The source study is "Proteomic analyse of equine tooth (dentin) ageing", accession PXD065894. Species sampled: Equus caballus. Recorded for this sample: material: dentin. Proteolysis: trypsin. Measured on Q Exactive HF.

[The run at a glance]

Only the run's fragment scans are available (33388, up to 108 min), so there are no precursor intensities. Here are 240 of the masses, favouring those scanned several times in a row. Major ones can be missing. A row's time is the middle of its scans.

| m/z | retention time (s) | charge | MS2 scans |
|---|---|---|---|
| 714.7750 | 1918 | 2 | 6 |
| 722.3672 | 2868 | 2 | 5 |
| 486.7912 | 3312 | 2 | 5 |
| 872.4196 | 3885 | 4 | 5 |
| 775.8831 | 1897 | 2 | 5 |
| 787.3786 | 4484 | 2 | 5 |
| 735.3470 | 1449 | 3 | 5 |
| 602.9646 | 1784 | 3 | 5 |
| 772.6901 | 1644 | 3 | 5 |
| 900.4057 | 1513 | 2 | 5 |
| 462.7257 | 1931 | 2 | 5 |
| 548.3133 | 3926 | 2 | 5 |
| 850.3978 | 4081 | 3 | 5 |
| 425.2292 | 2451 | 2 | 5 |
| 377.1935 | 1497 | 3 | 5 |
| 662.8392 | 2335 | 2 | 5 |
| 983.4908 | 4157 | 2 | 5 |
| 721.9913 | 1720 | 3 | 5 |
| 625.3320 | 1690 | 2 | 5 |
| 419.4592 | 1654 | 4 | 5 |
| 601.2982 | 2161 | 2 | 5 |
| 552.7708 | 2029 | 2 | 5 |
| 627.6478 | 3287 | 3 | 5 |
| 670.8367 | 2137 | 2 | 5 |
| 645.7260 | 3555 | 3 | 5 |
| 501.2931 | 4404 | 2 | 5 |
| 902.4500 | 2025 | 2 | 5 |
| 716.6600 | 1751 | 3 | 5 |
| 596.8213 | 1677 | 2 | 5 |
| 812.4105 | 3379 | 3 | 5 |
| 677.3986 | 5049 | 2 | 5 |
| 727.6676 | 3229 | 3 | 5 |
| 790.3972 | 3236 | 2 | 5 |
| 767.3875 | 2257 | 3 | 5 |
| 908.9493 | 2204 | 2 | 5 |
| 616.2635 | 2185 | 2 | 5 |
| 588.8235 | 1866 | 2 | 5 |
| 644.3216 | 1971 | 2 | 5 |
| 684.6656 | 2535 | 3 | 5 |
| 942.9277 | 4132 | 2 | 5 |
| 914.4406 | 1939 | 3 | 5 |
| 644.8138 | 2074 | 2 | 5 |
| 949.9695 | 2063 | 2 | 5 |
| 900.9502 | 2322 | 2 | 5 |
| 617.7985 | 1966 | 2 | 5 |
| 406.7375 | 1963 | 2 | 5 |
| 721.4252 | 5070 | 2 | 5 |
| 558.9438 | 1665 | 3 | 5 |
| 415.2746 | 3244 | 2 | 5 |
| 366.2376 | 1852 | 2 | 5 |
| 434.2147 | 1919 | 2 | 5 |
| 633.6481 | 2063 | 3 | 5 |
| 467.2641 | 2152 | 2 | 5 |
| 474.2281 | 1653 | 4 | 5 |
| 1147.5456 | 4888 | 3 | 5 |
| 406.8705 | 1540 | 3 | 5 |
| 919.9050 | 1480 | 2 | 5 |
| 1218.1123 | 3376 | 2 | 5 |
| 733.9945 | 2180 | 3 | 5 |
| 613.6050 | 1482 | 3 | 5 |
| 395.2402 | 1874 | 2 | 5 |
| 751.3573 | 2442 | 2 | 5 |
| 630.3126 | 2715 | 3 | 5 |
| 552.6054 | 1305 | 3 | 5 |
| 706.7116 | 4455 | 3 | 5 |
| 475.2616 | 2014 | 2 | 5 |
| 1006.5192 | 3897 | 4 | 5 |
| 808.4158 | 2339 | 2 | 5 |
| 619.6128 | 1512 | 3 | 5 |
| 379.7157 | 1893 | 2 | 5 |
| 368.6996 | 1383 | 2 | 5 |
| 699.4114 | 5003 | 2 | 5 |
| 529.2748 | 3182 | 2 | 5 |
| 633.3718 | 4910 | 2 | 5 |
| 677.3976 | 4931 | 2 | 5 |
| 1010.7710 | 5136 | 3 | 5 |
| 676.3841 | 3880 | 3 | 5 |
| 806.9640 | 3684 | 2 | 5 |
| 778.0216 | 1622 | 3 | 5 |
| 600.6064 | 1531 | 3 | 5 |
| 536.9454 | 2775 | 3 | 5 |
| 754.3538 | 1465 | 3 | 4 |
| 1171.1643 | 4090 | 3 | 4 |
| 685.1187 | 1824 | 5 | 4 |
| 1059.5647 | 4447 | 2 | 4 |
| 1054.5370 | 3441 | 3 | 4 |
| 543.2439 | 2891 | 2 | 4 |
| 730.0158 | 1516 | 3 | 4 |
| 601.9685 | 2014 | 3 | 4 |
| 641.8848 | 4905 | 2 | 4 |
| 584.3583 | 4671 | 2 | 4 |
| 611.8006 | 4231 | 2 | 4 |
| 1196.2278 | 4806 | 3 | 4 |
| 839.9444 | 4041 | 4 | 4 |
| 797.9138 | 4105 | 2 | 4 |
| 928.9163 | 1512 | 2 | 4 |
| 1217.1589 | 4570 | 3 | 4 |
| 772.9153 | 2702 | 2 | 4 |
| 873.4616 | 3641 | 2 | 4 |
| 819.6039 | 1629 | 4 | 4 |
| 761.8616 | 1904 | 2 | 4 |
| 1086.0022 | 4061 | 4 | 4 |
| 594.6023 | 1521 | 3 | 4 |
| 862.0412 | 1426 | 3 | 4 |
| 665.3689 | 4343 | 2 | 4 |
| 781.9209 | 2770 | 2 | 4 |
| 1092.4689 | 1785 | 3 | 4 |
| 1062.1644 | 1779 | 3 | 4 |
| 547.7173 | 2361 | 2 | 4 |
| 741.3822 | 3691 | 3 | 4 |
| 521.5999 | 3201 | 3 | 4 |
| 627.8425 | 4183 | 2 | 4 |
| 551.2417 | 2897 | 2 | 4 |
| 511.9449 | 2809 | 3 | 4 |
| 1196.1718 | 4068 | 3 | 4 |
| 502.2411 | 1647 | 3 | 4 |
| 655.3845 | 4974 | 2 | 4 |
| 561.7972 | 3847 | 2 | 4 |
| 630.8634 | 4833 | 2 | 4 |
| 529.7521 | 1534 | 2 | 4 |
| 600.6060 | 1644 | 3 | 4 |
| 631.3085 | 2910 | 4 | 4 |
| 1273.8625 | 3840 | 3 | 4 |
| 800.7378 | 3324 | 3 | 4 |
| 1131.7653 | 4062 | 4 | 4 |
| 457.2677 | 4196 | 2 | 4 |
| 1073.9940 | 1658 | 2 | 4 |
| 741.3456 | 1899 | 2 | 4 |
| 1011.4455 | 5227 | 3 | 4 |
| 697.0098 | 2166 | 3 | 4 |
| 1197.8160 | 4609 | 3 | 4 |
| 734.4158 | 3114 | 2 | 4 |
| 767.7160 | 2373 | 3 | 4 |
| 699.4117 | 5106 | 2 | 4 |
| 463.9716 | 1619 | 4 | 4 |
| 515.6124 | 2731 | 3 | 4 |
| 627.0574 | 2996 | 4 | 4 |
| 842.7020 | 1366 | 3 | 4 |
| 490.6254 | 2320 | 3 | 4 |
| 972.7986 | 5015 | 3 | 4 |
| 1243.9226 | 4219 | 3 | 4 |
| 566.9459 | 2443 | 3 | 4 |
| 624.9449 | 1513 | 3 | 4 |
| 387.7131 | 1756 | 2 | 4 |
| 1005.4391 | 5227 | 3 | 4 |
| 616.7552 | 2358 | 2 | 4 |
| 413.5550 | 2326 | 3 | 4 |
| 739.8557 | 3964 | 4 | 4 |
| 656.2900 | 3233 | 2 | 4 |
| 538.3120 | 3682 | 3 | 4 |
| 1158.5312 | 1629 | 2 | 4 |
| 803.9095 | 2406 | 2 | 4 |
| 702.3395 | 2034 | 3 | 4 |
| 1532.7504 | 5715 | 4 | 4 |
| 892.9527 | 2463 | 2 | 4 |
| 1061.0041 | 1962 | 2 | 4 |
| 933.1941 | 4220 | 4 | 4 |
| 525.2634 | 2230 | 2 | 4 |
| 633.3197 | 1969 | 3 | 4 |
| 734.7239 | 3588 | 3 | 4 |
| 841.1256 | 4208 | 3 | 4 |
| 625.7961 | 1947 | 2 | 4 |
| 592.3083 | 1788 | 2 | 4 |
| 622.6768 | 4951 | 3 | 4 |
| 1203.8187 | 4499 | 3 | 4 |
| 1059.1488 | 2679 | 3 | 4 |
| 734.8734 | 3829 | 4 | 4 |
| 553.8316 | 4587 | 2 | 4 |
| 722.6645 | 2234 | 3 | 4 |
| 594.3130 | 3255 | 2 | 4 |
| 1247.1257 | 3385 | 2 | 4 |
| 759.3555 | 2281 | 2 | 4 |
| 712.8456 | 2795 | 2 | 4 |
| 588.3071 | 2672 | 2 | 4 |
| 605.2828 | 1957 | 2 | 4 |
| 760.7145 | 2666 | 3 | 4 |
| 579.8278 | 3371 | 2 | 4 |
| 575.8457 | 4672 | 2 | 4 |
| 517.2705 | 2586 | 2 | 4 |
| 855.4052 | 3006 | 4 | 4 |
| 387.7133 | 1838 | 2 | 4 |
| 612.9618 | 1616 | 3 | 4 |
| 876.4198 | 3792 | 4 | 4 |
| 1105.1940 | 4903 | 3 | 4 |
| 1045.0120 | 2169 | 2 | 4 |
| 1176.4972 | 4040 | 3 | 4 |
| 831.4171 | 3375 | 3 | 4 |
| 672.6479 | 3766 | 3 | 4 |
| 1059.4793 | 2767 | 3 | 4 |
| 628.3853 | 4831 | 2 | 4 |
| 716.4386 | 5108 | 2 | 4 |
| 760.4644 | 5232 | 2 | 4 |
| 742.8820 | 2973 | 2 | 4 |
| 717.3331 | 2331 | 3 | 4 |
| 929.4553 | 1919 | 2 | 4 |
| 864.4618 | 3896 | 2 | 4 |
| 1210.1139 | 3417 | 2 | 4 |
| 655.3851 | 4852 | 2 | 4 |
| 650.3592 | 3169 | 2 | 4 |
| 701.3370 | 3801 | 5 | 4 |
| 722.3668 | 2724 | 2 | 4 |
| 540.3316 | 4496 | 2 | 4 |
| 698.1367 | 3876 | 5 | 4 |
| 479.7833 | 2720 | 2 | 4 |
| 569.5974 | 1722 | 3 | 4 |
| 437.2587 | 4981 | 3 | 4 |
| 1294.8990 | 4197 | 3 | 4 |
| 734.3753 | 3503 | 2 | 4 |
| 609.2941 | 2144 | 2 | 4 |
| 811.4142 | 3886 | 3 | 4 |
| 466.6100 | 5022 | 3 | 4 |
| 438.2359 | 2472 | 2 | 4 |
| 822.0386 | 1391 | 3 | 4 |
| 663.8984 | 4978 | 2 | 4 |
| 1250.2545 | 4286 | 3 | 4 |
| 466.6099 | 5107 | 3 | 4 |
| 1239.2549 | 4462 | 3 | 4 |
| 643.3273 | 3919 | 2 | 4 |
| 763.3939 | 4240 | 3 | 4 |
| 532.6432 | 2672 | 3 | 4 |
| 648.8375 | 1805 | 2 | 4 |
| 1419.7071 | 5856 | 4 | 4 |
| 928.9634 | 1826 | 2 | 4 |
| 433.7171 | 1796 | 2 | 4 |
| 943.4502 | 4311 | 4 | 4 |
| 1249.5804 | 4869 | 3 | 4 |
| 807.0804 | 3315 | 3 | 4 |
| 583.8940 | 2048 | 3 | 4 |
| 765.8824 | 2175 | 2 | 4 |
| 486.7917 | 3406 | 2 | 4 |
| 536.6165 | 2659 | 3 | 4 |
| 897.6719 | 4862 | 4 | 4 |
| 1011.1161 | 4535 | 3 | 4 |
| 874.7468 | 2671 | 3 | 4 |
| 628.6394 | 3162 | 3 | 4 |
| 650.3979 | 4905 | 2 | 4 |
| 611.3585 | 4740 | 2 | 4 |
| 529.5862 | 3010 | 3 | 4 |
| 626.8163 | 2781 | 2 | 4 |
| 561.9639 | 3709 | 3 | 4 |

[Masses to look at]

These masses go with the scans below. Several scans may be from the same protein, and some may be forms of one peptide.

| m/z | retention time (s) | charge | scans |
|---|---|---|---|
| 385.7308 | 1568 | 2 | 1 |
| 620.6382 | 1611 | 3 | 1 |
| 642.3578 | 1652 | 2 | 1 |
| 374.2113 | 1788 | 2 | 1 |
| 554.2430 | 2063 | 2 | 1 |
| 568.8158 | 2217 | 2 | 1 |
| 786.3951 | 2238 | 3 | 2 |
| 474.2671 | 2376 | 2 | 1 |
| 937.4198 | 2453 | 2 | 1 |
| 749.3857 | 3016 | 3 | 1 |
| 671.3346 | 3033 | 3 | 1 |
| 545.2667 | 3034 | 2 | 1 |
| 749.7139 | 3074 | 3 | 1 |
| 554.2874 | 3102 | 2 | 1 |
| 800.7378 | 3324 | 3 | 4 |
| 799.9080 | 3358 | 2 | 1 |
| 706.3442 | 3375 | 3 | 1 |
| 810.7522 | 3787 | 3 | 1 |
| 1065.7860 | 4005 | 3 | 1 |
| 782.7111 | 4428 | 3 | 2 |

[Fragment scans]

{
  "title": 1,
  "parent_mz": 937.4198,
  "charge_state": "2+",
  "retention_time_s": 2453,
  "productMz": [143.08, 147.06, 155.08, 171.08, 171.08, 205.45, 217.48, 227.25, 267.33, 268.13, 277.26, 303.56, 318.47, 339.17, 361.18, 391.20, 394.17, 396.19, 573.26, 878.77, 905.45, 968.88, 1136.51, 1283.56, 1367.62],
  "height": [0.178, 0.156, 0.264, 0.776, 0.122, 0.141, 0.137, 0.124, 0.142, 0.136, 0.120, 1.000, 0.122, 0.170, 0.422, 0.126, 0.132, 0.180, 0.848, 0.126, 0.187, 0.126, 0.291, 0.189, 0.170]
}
Best candidate: ITDNM(ox)FC(cam)AGFKPDEGR (0.90)
Source protein: Prothrombin (F2, F7BFJ1)
Identified fragments:
y3+: 361.18
y5+: 573.26
y8+: 905.45
y10+: 1136.51

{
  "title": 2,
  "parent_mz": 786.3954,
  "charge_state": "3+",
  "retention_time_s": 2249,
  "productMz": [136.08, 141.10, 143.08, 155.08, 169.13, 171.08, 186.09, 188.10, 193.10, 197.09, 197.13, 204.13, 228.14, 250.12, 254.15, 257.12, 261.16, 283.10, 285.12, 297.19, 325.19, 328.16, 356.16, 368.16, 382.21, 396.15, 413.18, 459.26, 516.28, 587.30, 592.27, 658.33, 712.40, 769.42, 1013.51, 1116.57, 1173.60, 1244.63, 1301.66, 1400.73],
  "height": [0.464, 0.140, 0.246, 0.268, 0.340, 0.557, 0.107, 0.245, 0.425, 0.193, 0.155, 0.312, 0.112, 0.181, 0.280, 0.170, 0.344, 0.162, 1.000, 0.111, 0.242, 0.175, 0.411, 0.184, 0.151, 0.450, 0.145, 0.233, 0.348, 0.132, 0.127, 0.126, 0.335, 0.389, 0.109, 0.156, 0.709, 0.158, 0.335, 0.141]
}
Best candidate: no reliable match

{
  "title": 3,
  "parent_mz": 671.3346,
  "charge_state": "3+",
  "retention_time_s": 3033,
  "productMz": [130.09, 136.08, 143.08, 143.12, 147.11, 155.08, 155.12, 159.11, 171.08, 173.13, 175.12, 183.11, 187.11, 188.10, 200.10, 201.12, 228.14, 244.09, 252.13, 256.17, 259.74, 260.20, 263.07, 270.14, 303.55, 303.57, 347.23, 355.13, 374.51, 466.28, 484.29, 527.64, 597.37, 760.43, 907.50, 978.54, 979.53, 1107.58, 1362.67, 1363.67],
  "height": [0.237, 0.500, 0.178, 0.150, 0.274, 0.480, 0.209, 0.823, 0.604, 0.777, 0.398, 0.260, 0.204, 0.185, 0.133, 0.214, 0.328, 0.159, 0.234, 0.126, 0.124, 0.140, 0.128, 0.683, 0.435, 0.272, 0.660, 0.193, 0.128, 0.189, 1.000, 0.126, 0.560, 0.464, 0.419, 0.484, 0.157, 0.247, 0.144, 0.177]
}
Best candidate: LSSVQAGDM(ox)EAFYLHSLK (0.99)
Source protein: Transcobalamin-2 (TCN2, A0A9L0TR27)
Identified fragments:
y1+: 147.11
y2+: 260.20
y3+: 347.23
y4+: 484.29
y5+: 597.37
y6+: 760.43
y7+: 907.50
y8+: 978.54
y9+: 1107.58
b2+: 201.12
y1-NH3+: 130.09
y4-H2O+: 466.28
y12-CH4SO+: 1362.67
b2-H2O+: 183.11
b3-H2O+: 270.14
a2+: 173.13
internal-SV-CO: 159.11
internal-SV: 187.11
internal-QA: 200.10
internal-VQ: 228.14
internal-AGD: 244.09
internal-DM(ox): 263.07
imm(Y): 136.08

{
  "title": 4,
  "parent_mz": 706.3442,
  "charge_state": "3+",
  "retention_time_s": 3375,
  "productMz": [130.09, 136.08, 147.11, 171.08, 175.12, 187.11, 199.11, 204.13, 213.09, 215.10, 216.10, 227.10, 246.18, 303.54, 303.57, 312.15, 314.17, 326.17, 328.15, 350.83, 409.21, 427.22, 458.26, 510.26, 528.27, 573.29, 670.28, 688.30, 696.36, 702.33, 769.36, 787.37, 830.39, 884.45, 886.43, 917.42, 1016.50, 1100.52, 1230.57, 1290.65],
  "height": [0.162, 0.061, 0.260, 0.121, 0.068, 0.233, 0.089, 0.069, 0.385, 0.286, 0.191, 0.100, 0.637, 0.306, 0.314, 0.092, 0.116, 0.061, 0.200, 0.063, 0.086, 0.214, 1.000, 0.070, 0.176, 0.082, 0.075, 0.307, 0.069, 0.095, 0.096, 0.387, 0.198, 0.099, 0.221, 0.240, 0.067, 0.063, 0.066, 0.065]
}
Best candidate: TPEVTC(cam)VVVDVSQEN(deam)PDVK with an M+1 precursor (0.90)
Source protein: Immunoglobulin gamma 1 heavy chain constant region (IGHC1, Q95M34)
Identified fragments:
y1+: 147.11
y2+: 246.18
y4+: 458.26
y5+: 573.29
y6+: 702.33
y7+: 830.39
y8+: 917.42
y9+: 1016.50
b2+: 199.11
b3+: 328.15
b4+: 427.22
b5+: 528.27
b6+: 688.30
b7+: 787.37
b8+: 886.43
b10+: 1100.52
y1-NH3+: 130.09
b4-H2O+: 409.21
b5-H2O+: 510.26
b6-H2O+: 670.28
b7-H2O+: 769.36
internal-VS: 187.11
internal-N(deam)P: 213.09
internal-VD: 215.10
internal-SQ: 216.10
internal-PE: 227.10
internal-PDV: 312.15
internal-VVD: 314.17
internal-PEV: 326.17

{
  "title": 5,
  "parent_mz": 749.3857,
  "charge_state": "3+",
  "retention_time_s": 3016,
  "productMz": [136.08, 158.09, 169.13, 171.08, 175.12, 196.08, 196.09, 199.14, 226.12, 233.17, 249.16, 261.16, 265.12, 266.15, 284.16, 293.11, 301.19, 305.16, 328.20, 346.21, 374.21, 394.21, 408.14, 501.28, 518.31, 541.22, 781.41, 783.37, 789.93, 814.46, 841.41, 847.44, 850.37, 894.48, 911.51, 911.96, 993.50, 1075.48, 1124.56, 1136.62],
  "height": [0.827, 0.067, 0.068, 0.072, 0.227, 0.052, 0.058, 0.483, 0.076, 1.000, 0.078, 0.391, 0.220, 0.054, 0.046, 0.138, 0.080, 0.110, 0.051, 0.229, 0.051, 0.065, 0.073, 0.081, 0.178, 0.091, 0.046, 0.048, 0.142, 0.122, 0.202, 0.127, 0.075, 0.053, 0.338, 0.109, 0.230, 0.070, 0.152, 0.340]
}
Best candidate: FLYEDQTGRPQPPAQPVFR (0.99)
Source protein: Collagen alpha-2(XI) chain (COL11A2, A0A9L0SVZ6)
Identified fragments:
y1+: 175.12
y4+: 518.31
y7+: 814.46
y8+: 911.51
y10+: 1136.62
y14++: 789.93
y15++: 847.44
y16++: 911.96
y17++: 993.50
b2+: 261.16
y1-NH3+: 158.09
y2-NH3+: 305.16
y4-NH3+: 501.28
y8-NH3+: 894.48
y14-NH3++: 781.41
a2+: 233.17
internal-PQ: 226.12
internal-YE-CO: 265.12
internal-PPA: 266.15
internal-YE: 293.11
internal-QPPA: 394.21
internal-YED: 408.14
imm(Y): 136.08

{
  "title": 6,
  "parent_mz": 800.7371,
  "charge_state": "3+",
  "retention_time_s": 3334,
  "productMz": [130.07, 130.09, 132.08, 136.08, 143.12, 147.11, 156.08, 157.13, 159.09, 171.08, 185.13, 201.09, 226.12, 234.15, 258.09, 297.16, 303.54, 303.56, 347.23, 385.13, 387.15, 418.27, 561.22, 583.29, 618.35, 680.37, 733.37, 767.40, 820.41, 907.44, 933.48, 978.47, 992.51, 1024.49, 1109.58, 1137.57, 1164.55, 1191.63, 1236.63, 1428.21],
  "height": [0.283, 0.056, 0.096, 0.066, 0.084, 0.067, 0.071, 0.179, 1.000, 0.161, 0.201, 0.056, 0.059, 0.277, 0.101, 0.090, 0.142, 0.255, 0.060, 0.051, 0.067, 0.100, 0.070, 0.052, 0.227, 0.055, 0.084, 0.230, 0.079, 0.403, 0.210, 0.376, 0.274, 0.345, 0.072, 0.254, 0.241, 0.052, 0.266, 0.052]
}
Best candidate: LAVTTHGSPC(cam)LVWASSDAEALSK (0.99)
Source protein: Prothrombin (F2, F7BFJ1)
Identified fragments:
y1+: 147.11
y2+: 234.15
y3+: 347.23
y4+: 418.27
y6+: 618.35
y7+: 733.37
y8+: 820.41
y9+: 907.44
y10+: 978.47
y11+: 1164.55
b2+: 185.13
b7+: 680.37
b8+: 767.40
b10+: 1024.49
b11+: 1137.57
b12+: 1236.63
y1-NH3+: 130.09
a2+: 157.13
a11+: 1109.58
internal-AE: 201.09
internal-PC(cam): 258.09
internal-DAEA: 387.15
imm(W): 159.09

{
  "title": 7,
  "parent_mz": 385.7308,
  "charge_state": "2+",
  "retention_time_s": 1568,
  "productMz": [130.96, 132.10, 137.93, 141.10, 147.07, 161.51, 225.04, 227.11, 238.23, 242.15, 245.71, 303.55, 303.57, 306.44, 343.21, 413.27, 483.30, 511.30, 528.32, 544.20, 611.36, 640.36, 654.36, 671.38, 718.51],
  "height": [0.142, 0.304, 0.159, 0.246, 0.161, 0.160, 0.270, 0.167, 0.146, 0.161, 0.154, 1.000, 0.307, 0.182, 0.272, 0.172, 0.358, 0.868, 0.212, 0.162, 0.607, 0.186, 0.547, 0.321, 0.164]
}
Best candidate: VSRPAQL (0.95)
Source protein: Collagen alpha-2(XI) chain (COL11A2, A0A9L0SVZ6)
Identified fragments:
y1+: 132.10
y6+: 671.38
b3+: 343.21
b5+: 511.30
y2-H2O+: 242.15
y6-NH3+: 654.36
a5+: 483.30

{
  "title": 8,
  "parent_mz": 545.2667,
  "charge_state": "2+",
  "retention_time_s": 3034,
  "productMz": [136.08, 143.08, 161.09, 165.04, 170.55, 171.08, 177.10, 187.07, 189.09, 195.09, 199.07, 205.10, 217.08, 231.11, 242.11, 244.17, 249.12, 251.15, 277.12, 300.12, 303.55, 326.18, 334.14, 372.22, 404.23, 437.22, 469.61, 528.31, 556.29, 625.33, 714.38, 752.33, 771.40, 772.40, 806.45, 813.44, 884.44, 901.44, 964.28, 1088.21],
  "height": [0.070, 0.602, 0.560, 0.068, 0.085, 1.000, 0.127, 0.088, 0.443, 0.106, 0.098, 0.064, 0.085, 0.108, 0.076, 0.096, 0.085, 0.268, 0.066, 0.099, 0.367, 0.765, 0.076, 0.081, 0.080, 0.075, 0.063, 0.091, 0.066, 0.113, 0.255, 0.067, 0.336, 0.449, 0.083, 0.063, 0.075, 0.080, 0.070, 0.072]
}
Best candidate: TSEFGELHGL (0.75)
Source protein: Transthyretin (TTR, F6UL68), if the peptide is right
Identified fragments:
y3+: 326.18
y6+: 625.33
y7+: 772.40
y8+: 901.44
b2+: 189.09
b2-H2O+: 171.08
b3-H2O+: 300.12
a2+: 161.09
internal-FG-CO: 177.10
internal-GE: 187.07
internal-HG: 195.09
internal-SE-H2O: 199.07
internal-FG: 205.10
internal-SE: 217.08
internal-EF-CO: 249.12
internal-LH: 251.15
internal-EF: 277.12
internal-EFG: 334.14
internal-GELH: 437.22

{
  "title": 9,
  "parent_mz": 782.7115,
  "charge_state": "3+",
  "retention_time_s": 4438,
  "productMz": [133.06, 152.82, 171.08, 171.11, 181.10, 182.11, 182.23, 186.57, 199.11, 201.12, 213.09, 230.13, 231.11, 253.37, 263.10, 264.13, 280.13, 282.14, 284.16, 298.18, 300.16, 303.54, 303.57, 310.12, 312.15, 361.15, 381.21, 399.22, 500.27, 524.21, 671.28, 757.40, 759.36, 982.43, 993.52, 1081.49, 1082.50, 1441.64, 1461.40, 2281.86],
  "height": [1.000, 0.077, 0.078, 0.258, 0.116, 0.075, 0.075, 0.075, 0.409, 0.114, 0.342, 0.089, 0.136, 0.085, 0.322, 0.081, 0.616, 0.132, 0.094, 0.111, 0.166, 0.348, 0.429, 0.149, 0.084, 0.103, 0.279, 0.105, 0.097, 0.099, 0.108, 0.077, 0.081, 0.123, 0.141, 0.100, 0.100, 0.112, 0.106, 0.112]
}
Best candidate: TPTVTC(cam)VVVDVGHDFPDVQFN (0.90)
Source protein: Immunoglobulin heavy constant mu (IGHM, A0A5F5PLA4)
Identified fragments:
y1+: 133.06
y2+: 280.13
b2+: 199.11
b3+: 300.16
b4+: 399.22
b5+: 500.27
y2-NH3+: 263.10
b2-H2O+: 181.10
b3-H2O+: 282.14
b4-H2O+: 381.21
a2+: 171.11
internal-TV: 201.12
internal-PD: 213.09
internal-PTV: 298.18
internal-GHD: 310.12
internal-PDV: 312.15
internal-VTC(cam): 361.15

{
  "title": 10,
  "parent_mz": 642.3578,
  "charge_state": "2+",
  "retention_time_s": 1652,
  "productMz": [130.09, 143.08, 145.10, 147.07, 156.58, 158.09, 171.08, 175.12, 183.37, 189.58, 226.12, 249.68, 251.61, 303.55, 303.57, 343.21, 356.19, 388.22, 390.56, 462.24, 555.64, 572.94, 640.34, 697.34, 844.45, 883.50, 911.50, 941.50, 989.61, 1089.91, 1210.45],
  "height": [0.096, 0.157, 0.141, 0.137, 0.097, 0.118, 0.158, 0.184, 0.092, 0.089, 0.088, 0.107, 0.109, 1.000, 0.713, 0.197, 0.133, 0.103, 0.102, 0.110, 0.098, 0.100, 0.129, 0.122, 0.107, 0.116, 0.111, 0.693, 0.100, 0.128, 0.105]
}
Best candidate: VSRPAQ(deam)LSAPTR (0.85)
Source protein: Collagen alpha-2(XI) chain (COL11A2, A0A9L0SVZ6)
Identified fragments:
y1+: 175.12
y8+: 844.45
y9+: 941.50
b3+: 343.21
b6+: 640.34
b9+: 911.50
y1-NH3+: 158.09
y3-NH3+: 356.19
a9+: 883.50

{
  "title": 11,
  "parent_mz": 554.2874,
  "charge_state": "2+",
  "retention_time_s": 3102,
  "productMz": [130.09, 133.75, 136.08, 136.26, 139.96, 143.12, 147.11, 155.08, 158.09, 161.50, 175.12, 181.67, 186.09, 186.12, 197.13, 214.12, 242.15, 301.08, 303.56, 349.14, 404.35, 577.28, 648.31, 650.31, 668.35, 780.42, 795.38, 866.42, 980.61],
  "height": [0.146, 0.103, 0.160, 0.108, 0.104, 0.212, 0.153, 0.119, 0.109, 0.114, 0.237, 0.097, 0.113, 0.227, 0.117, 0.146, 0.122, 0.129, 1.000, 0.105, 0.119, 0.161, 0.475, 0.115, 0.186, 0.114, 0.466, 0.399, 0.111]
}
Best candidate: AGLAFAC(cam)LER (0.99)
Source protein: Transcobalamin-2 (TCN2, A0A9L0TR27)
Identified fragments:
y1+: 175.12
y4+: 577.28
y5+: 648.31
y6+: 795.38
y7+: 866.42
b3+: 242.15
y1-NH3+: 158.09

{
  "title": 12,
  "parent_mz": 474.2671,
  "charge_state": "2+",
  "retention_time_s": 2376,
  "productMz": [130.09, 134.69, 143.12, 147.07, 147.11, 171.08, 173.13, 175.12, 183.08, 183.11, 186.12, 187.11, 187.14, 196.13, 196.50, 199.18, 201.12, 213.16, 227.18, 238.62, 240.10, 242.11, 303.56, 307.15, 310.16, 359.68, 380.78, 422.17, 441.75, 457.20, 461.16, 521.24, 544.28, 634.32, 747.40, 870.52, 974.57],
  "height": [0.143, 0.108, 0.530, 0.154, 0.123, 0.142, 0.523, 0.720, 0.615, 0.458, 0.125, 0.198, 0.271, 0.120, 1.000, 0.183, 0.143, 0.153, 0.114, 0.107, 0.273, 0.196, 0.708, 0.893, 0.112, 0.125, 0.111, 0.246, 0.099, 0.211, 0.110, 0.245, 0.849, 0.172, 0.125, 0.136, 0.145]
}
Best candidate: VTLIVDC(cam)K (0.99)
Source protein: Collagen alpha-2(XI) chain (COL11A2, A0A9L0SVZ6)
Identified fragments:
y1+: 147.11
y2+: 307.15
y3+: 422.17
y4+: 521.24
y5+: 634.32
b2+: 201.12
y1-NH3+: 130.09
b2-H2O+: 183.11
a2+: 173.13

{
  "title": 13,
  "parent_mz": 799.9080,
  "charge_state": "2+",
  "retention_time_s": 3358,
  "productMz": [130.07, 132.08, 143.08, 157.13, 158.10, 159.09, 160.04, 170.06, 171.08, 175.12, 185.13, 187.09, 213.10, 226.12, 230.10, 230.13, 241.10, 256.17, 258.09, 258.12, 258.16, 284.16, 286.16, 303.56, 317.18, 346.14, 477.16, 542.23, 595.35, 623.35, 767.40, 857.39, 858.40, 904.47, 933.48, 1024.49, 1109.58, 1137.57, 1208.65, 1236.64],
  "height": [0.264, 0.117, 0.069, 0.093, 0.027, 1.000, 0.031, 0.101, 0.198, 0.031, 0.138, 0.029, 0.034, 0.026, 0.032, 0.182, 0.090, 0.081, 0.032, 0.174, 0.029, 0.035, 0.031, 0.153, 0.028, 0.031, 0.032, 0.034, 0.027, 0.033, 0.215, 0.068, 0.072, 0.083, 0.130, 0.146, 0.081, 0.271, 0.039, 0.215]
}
Compared with scan 6, this peptide measures about 801.39 Da lighter. Shared peaks include scan 6's b2+, b8+, b10+, b11+ and b12+.
Best candidate: LAVTTHGSPC(cam)LVWAS (0.70)
Source protein: Prothrombin (F2, F7BFJ1), if the peptide is right
Identified fragments:
b2+: 185.13
b6+: 623.35
b8+: 767.40
b10+: 1024.49
b11+: 1137.57
b12+: 1236.64
a2+: 157.13
a6+: 595.35
a11+: 1109.58
internal-PC(cam)-CO: 230.10
internal-WA-CO: 230.13
internal-PC(cam): 258.09
internal-WA: 258.12
internal-VW-CO: 258.16
internal-VW: 286.16
imm(W): 159.09

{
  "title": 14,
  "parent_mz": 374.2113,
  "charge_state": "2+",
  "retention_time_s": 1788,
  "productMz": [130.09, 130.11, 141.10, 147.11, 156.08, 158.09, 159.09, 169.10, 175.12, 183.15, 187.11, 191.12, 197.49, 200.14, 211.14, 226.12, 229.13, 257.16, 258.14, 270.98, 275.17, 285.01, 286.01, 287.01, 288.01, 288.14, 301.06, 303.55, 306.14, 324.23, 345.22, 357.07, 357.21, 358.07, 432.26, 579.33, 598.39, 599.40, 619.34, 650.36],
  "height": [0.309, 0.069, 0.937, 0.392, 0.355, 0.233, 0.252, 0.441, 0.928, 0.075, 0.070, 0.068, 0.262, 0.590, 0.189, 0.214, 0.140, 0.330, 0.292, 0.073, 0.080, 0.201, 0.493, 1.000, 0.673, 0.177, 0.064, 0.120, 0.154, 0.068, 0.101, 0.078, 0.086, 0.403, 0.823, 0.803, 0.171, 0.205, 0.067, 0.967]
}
Best candidate: PAFSAVR (0.99)
Source protein: Complement C1q subcomponent subunit A (C1QA, A0A9L0RPF6)
Identified fragments:
y1+: 175.12
y3+: 345.22
y4+: 432.26
y5+: 579.33
y6+: 650.36
b2+: 169.10
y1-NH3+: 158.09
y2-NH3+: 257.16
a2+: 141.10
internal-SAV: 258.14
internal-AFS-H2O: 288.14
internal-AFS: 306.14

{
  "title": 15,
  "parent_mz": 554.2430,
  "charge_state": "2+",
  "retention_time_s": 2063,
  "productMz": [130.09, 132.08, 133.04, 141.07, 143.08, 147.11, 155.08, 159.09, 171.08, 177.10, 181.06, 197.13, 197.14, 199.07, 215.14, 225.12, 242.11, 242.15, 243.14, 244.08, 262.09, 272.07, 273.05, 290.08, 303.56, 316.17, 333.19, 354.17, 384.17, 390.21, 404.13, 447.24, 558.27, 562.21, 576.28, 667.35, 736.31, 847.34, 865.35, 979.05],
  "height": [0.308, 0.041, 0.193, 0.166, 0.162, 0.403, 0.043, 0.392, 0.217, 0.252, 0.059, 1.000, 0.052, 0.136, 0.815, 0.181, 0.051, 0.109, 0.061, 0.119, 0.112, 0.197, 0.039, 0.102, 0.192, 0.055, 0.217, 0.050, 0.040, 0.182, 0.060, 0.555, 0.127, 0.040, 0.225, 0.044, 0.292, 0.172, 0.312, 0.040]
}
Best candidate: ELEC(cam)EGGWK (0.99)
Source protein: Collagen alpha-2(XI) chain (COL11A2, A0A9L0SVZ6)
Identified fragments:
y1+: 147.11
y2+: 333.19
y3+: 390.21
y4+: 447.24
y5+: 576.28
y6+: 736.31
y7+: 865.35
b2+: 243.14
y1-NH3+: 130.09
y2-NH3+: 316.17
y5-H2O+: 558.27
y7-H2O+: 847.34
b2-H2O+: 225.12
b3-H2O+: 354.17
a2+: 215.14
internal-EC(cam)-CO: 262.09
internal-EC(cam)-H2O: 272.07
internal-EC(cam): 290.08
internal-C(cam)EGG: 404.13
imm(C(cam)): 133.04
imm(W): 159.09

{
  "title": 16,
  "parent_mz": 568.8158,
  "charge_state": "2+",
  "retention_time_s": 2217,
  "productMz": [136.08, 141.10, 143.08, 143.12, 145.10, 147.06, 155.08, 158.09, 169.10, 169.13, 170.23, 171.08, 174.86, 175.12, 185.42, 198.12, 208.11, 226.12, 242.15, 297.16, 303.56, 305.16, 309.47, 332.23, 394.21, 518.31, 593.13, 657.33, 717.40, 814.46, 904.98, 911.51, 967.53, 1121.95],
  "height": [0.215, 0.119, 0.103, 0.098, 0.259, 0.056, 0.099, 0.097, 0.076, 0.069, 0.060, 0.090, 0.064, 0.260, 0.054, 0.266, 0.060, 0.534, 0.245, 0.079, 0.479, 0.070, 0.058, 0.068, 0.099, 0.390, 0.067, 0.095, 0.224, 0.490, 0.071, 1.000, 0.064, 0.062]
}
Relative to scan 5, the neutral mass is about 1109.52 Da lighter. Shared peaks include that scan's y1+, y4+, y7+ and y8+.
Best candidate: PQPPAQPVFR (0.99)
Source protein: Collagen alpha-2(XI) chain (COL11A2, A0A9L0SVZ6)
Identified fragments:
y1+: 175.12
y4+: 518.31
y6+: 717.40
y7+: 814.46
y8+: 911.51
b2+: 226.12
y1-NH3+: 158.09
b2-H2O+: 208.11
b3-H2O+: 305.16
a2+: 198.12
internal-PA-CO: 141.10
internal-PA: 169.10
internal-PAQ: 297.16
internal-QPPA: 394.21

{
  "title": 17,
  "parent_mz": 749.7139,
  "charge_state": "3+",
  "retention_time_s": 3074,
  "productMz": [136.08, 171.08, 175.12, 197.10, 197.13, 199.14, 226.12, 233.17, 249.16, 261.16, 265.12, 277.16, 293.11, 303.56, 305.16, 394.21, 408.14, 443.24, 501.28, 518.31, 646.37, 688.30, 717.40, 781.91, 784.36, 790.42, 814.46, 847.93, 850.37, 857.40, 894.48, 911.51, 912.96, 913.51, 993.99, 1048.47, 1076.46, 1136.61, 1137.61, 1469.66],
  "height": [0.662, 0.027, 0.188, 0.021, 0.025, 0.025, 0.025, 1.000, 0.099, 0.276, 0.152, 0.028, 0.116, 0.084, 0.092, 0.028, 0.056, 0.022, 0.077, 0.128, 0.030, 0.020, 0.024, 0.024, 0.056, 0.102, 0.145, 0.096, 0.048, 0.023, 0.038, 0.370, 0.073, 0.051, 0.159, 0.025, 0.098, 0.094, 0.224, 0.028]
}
Best candidate: FLYEDQTGRPQ(deam)PPAQPVFR (0.50); else FLYEDQ(deam)TGRPQPPAQPVFR (0.45)
Same sequence; the site is what is uncertain.
Source protein: Collagen alpha-2(XI) chain (COL11A2, A0A9L0SVZ6)
Identified fragments for the leading candidate:
y1+: 175.12
y4+: 518.31
y5+: 646.37
y6+: 717.40
y7+: 814.46
y8+: 911.51
y10+: 1137.61
y14++: 790.42
y15++: 847.93
y17++: 993.99
b2+: 261.16
y2-NH3+: 305.16
y4-NH3+: 501.28
y8-NH3+: 894.48
y14-NH3++: 781.91
a2+: 233.17
internal-PV: 197.13
internal-QP: 226.12
internal-LY-CO: 249.16
internal-YE-CO: 265.12
internal-LY: 277.16
internal-YE: 293.11
internal-PPAQ: 394.21
internal-YED: 408.14
internal-QTGR: 443.24
imm(Y): 136.08

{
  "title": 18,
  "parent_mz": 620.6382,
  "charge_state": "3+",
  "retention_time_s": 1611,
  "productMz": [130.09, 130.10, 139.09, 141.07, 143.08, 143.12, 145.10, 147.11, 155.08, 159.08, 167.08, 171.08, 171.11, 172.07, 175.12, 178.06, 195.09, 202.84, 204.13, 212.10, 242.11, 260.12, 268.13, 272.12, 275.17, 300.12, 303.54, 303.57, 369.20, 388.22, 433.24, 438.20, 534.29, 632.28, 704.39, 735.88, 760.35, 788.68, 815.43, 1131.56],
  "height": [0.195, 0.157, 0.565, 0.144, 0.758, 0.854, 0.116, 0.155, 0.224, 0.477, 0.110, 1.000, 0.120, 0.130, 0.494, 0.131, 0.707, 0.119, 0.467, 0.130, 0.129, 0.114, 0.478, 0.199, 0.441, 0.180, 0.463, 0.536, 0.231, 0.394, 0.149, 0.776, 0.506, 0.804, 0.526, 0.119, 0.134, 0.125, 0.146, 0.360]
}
Best candidate: GHP(ox)GPP(ox)GPP(ox)GEQGLTGTAGK (0.30)
Source protein: Collagen alpha-2(XI) chain (COL11A2, A0A9L0SVZ6), if the peptide is right
Identified fragments:
y1+: 147.11
y2+: 204.13
y3+: 275.17
y5+: 433.24
y6+: 534.29
y8+: 704.39
y12+: 1131.56
b2+: 195.09
b7+: 632.28
y1-NH3+: 130.09
y9-NH3+: 815.43
internal-TGT-H2O: 242.11
internal-TGT: 260.12
internal-P(ox)GP: 268.13
internal-P(ox)GE: 300.12
internal-P(ox)GPP(ox)G: 438.20

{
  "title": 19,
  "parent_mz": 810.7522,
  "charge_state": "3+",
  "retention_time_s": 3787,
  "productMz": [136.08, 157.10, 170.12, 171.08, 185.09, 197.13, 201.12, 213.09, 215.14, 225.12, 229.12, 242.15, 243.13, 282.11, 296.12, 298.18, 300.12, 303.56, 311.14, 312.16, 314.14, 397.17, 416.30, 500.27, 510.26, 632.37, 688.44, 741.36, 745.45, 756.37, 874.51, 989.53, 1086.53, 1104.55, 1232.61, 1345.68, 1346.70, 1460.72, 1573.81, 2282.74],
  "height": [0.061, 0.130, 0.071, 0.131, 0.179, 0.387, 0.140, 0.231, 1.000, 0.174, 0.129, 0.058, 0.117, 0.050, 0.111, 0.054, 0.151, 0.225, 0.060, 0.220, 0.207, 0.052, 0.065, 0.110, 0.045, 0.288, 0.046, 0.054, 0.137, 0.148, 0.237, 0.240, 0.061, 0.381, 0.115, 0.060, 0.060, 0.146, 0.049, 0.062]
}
Best candidate: EISPDTTLLDLQN(deam)N(deam)EISELRK (0.95)
Source protein: Biglycan (BGN, O46403)
Identified fragments:
y3+: 416.30
y5+: 632.37
y6+: 745.45
y7+: 874.51
y8+: 989.53
y9+: 1104.55
y10+: 1232.61
y11+: 1345.68
y12+: 1460.72
y13+: 1573.81
b2+: 243.13
y9-H2O+: 1086.53
b2-H2O+: 225.12
b3-H2O+: 312.16
a2+: 215.14
internal-SP-CO: 157.10
internal-SP: 185.09
internal-IS: 201.12
internal-PD: 213.09
internal-LD: 229.12
internal-LQ: 242.15
internal-SPD-H2O: 282.11
internal-PDT-H2O: 296.12
internal-ISP: 298.18
internal-SPD: 300.12
internal-PDT: 314.14

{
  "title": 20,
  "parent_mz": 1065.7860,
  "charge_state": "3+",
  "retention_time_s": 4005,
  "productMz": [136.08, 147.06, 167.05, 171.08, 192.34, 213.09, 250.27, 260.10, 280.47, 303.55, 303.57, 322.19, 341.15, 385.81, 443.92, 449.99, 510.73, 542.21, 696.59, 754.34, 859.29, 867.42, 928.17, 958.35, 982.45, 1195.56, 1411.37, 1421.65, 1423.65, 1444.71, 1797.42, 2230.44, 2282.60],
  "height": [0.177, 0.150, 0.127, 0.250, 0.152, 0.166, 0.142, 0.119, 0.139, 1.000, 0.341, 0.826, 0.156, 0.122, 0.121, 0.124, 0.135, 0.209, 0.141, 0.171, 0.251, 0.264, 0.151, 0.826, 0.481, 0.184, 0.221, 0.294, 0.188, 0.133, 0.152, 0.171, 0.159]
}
Best candidate: DDFDHDNVPDVDDIC(cam)PENVDISETDFR with an M+2 precursor (0.90)
Source protein: Thrombospondin-1 (THBS1, F6YR34)
Identified fragments:
y2+: 322.19
y6+: 754.34
y7+: 867.42
y8+: 982.45
y10+: 1195.56
y12+: 1421.65
b7+: 859.29
b8+: 958.35
internal-PEN: 341.15
internal-PDVDD: 542.21

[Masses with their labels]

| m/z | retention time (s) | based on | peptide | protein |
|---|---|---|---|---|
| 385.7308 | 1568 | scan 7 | VSRPAQL | COL11A2 |
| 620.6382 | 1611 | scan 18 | GHP(ox)GPP(ox)GPP(ox)GEQGLTGTAGK (only a guess) | COL11A2, if the peptide is right |
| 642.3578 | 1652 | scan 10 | VSRPAQ(deam)LSAPTR | COL11A2 |
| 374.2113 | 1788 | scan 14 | PAFSAVR | C1QA |
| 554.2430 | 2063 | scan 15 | ELEC(cam)EGGWK | COL11A2 |
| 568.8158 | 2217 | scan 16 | PQPPAQPVFR | COL11A2 |
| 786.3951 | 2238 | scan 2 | unknown | - |
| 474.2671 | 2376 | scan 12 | VTLIVDC(cam)K | COL11A2 |
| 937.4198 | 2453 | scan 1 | ITDNM(ox)FC(cam)AGFKPDEGR | Prothrombin (F7BFJ1) |
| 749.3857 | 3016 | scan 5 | FLYEDQTGRPQPPAQPVFR | COL11A2 |
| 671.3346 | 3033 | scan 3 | LSSVQAGDM(ox)EAFYLHSLK | TCN2 |
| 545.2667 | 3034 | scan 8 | TSEFGELHGL (uncertain) | TTR, if the peptide is right |
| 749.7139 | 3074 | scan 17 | FLYEDQTGRPQ(deam)PPAQPVFR (site uncertain) | COL11A2 |
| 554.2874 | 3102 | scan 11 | AGLAFAC(cam)LER | TCN2 |
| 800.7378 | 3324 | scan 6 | LAVTTHGSPC(cam)LVWASSDAEALSK | Prothrombin (F7BFJ1) |
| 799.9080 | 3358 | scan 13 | LAVTTHGSPC(cam)LVWAS (uncertain) | Prothrombin (F7BFJ1), if the peptide is right |
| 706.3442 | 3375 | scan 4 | TPEVTC(cam)VVVDVSQEN(deam)PDVK with an M+1 precursor | IGHC1 |
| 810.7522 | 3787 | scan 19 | EISPDTTLLDLQN(deam)N(deam)EISELRK | BGN |
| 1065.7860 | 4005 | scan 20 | DDFDHDNVPDVDDIC(cam)PENVDISETDFR with an M+2 precursor | THBS1 |
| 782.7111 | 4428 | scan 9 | TPTVTC(cam)VVVDVGHDFPDVQFN | IGHM |

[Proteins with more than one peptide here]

- Scans 1 and 6: 2 peptides of Prothrombin (F2, F7BFJ1). These scans cover residues 225-247 and 544-559 of its 622 residues. Scan 13 may belong here too.
- Scans 3 and 11: 2 peptides of Transcobalamin-2 (TCN2, A0A9L0TR27). These scans cover residues 270-287 and 409-418 of its 639 residues.
- Scans 5, 7, 10, 12, 15, 16 and 17: 6 peptides of Collagen alpha-2(XI) chain (COL11A2, A0A9L0SVZ6). These scans cover residues 62-73, 122-140, 161-168 and 225-233 of its 1794 residues. Scan 18 may belong here too.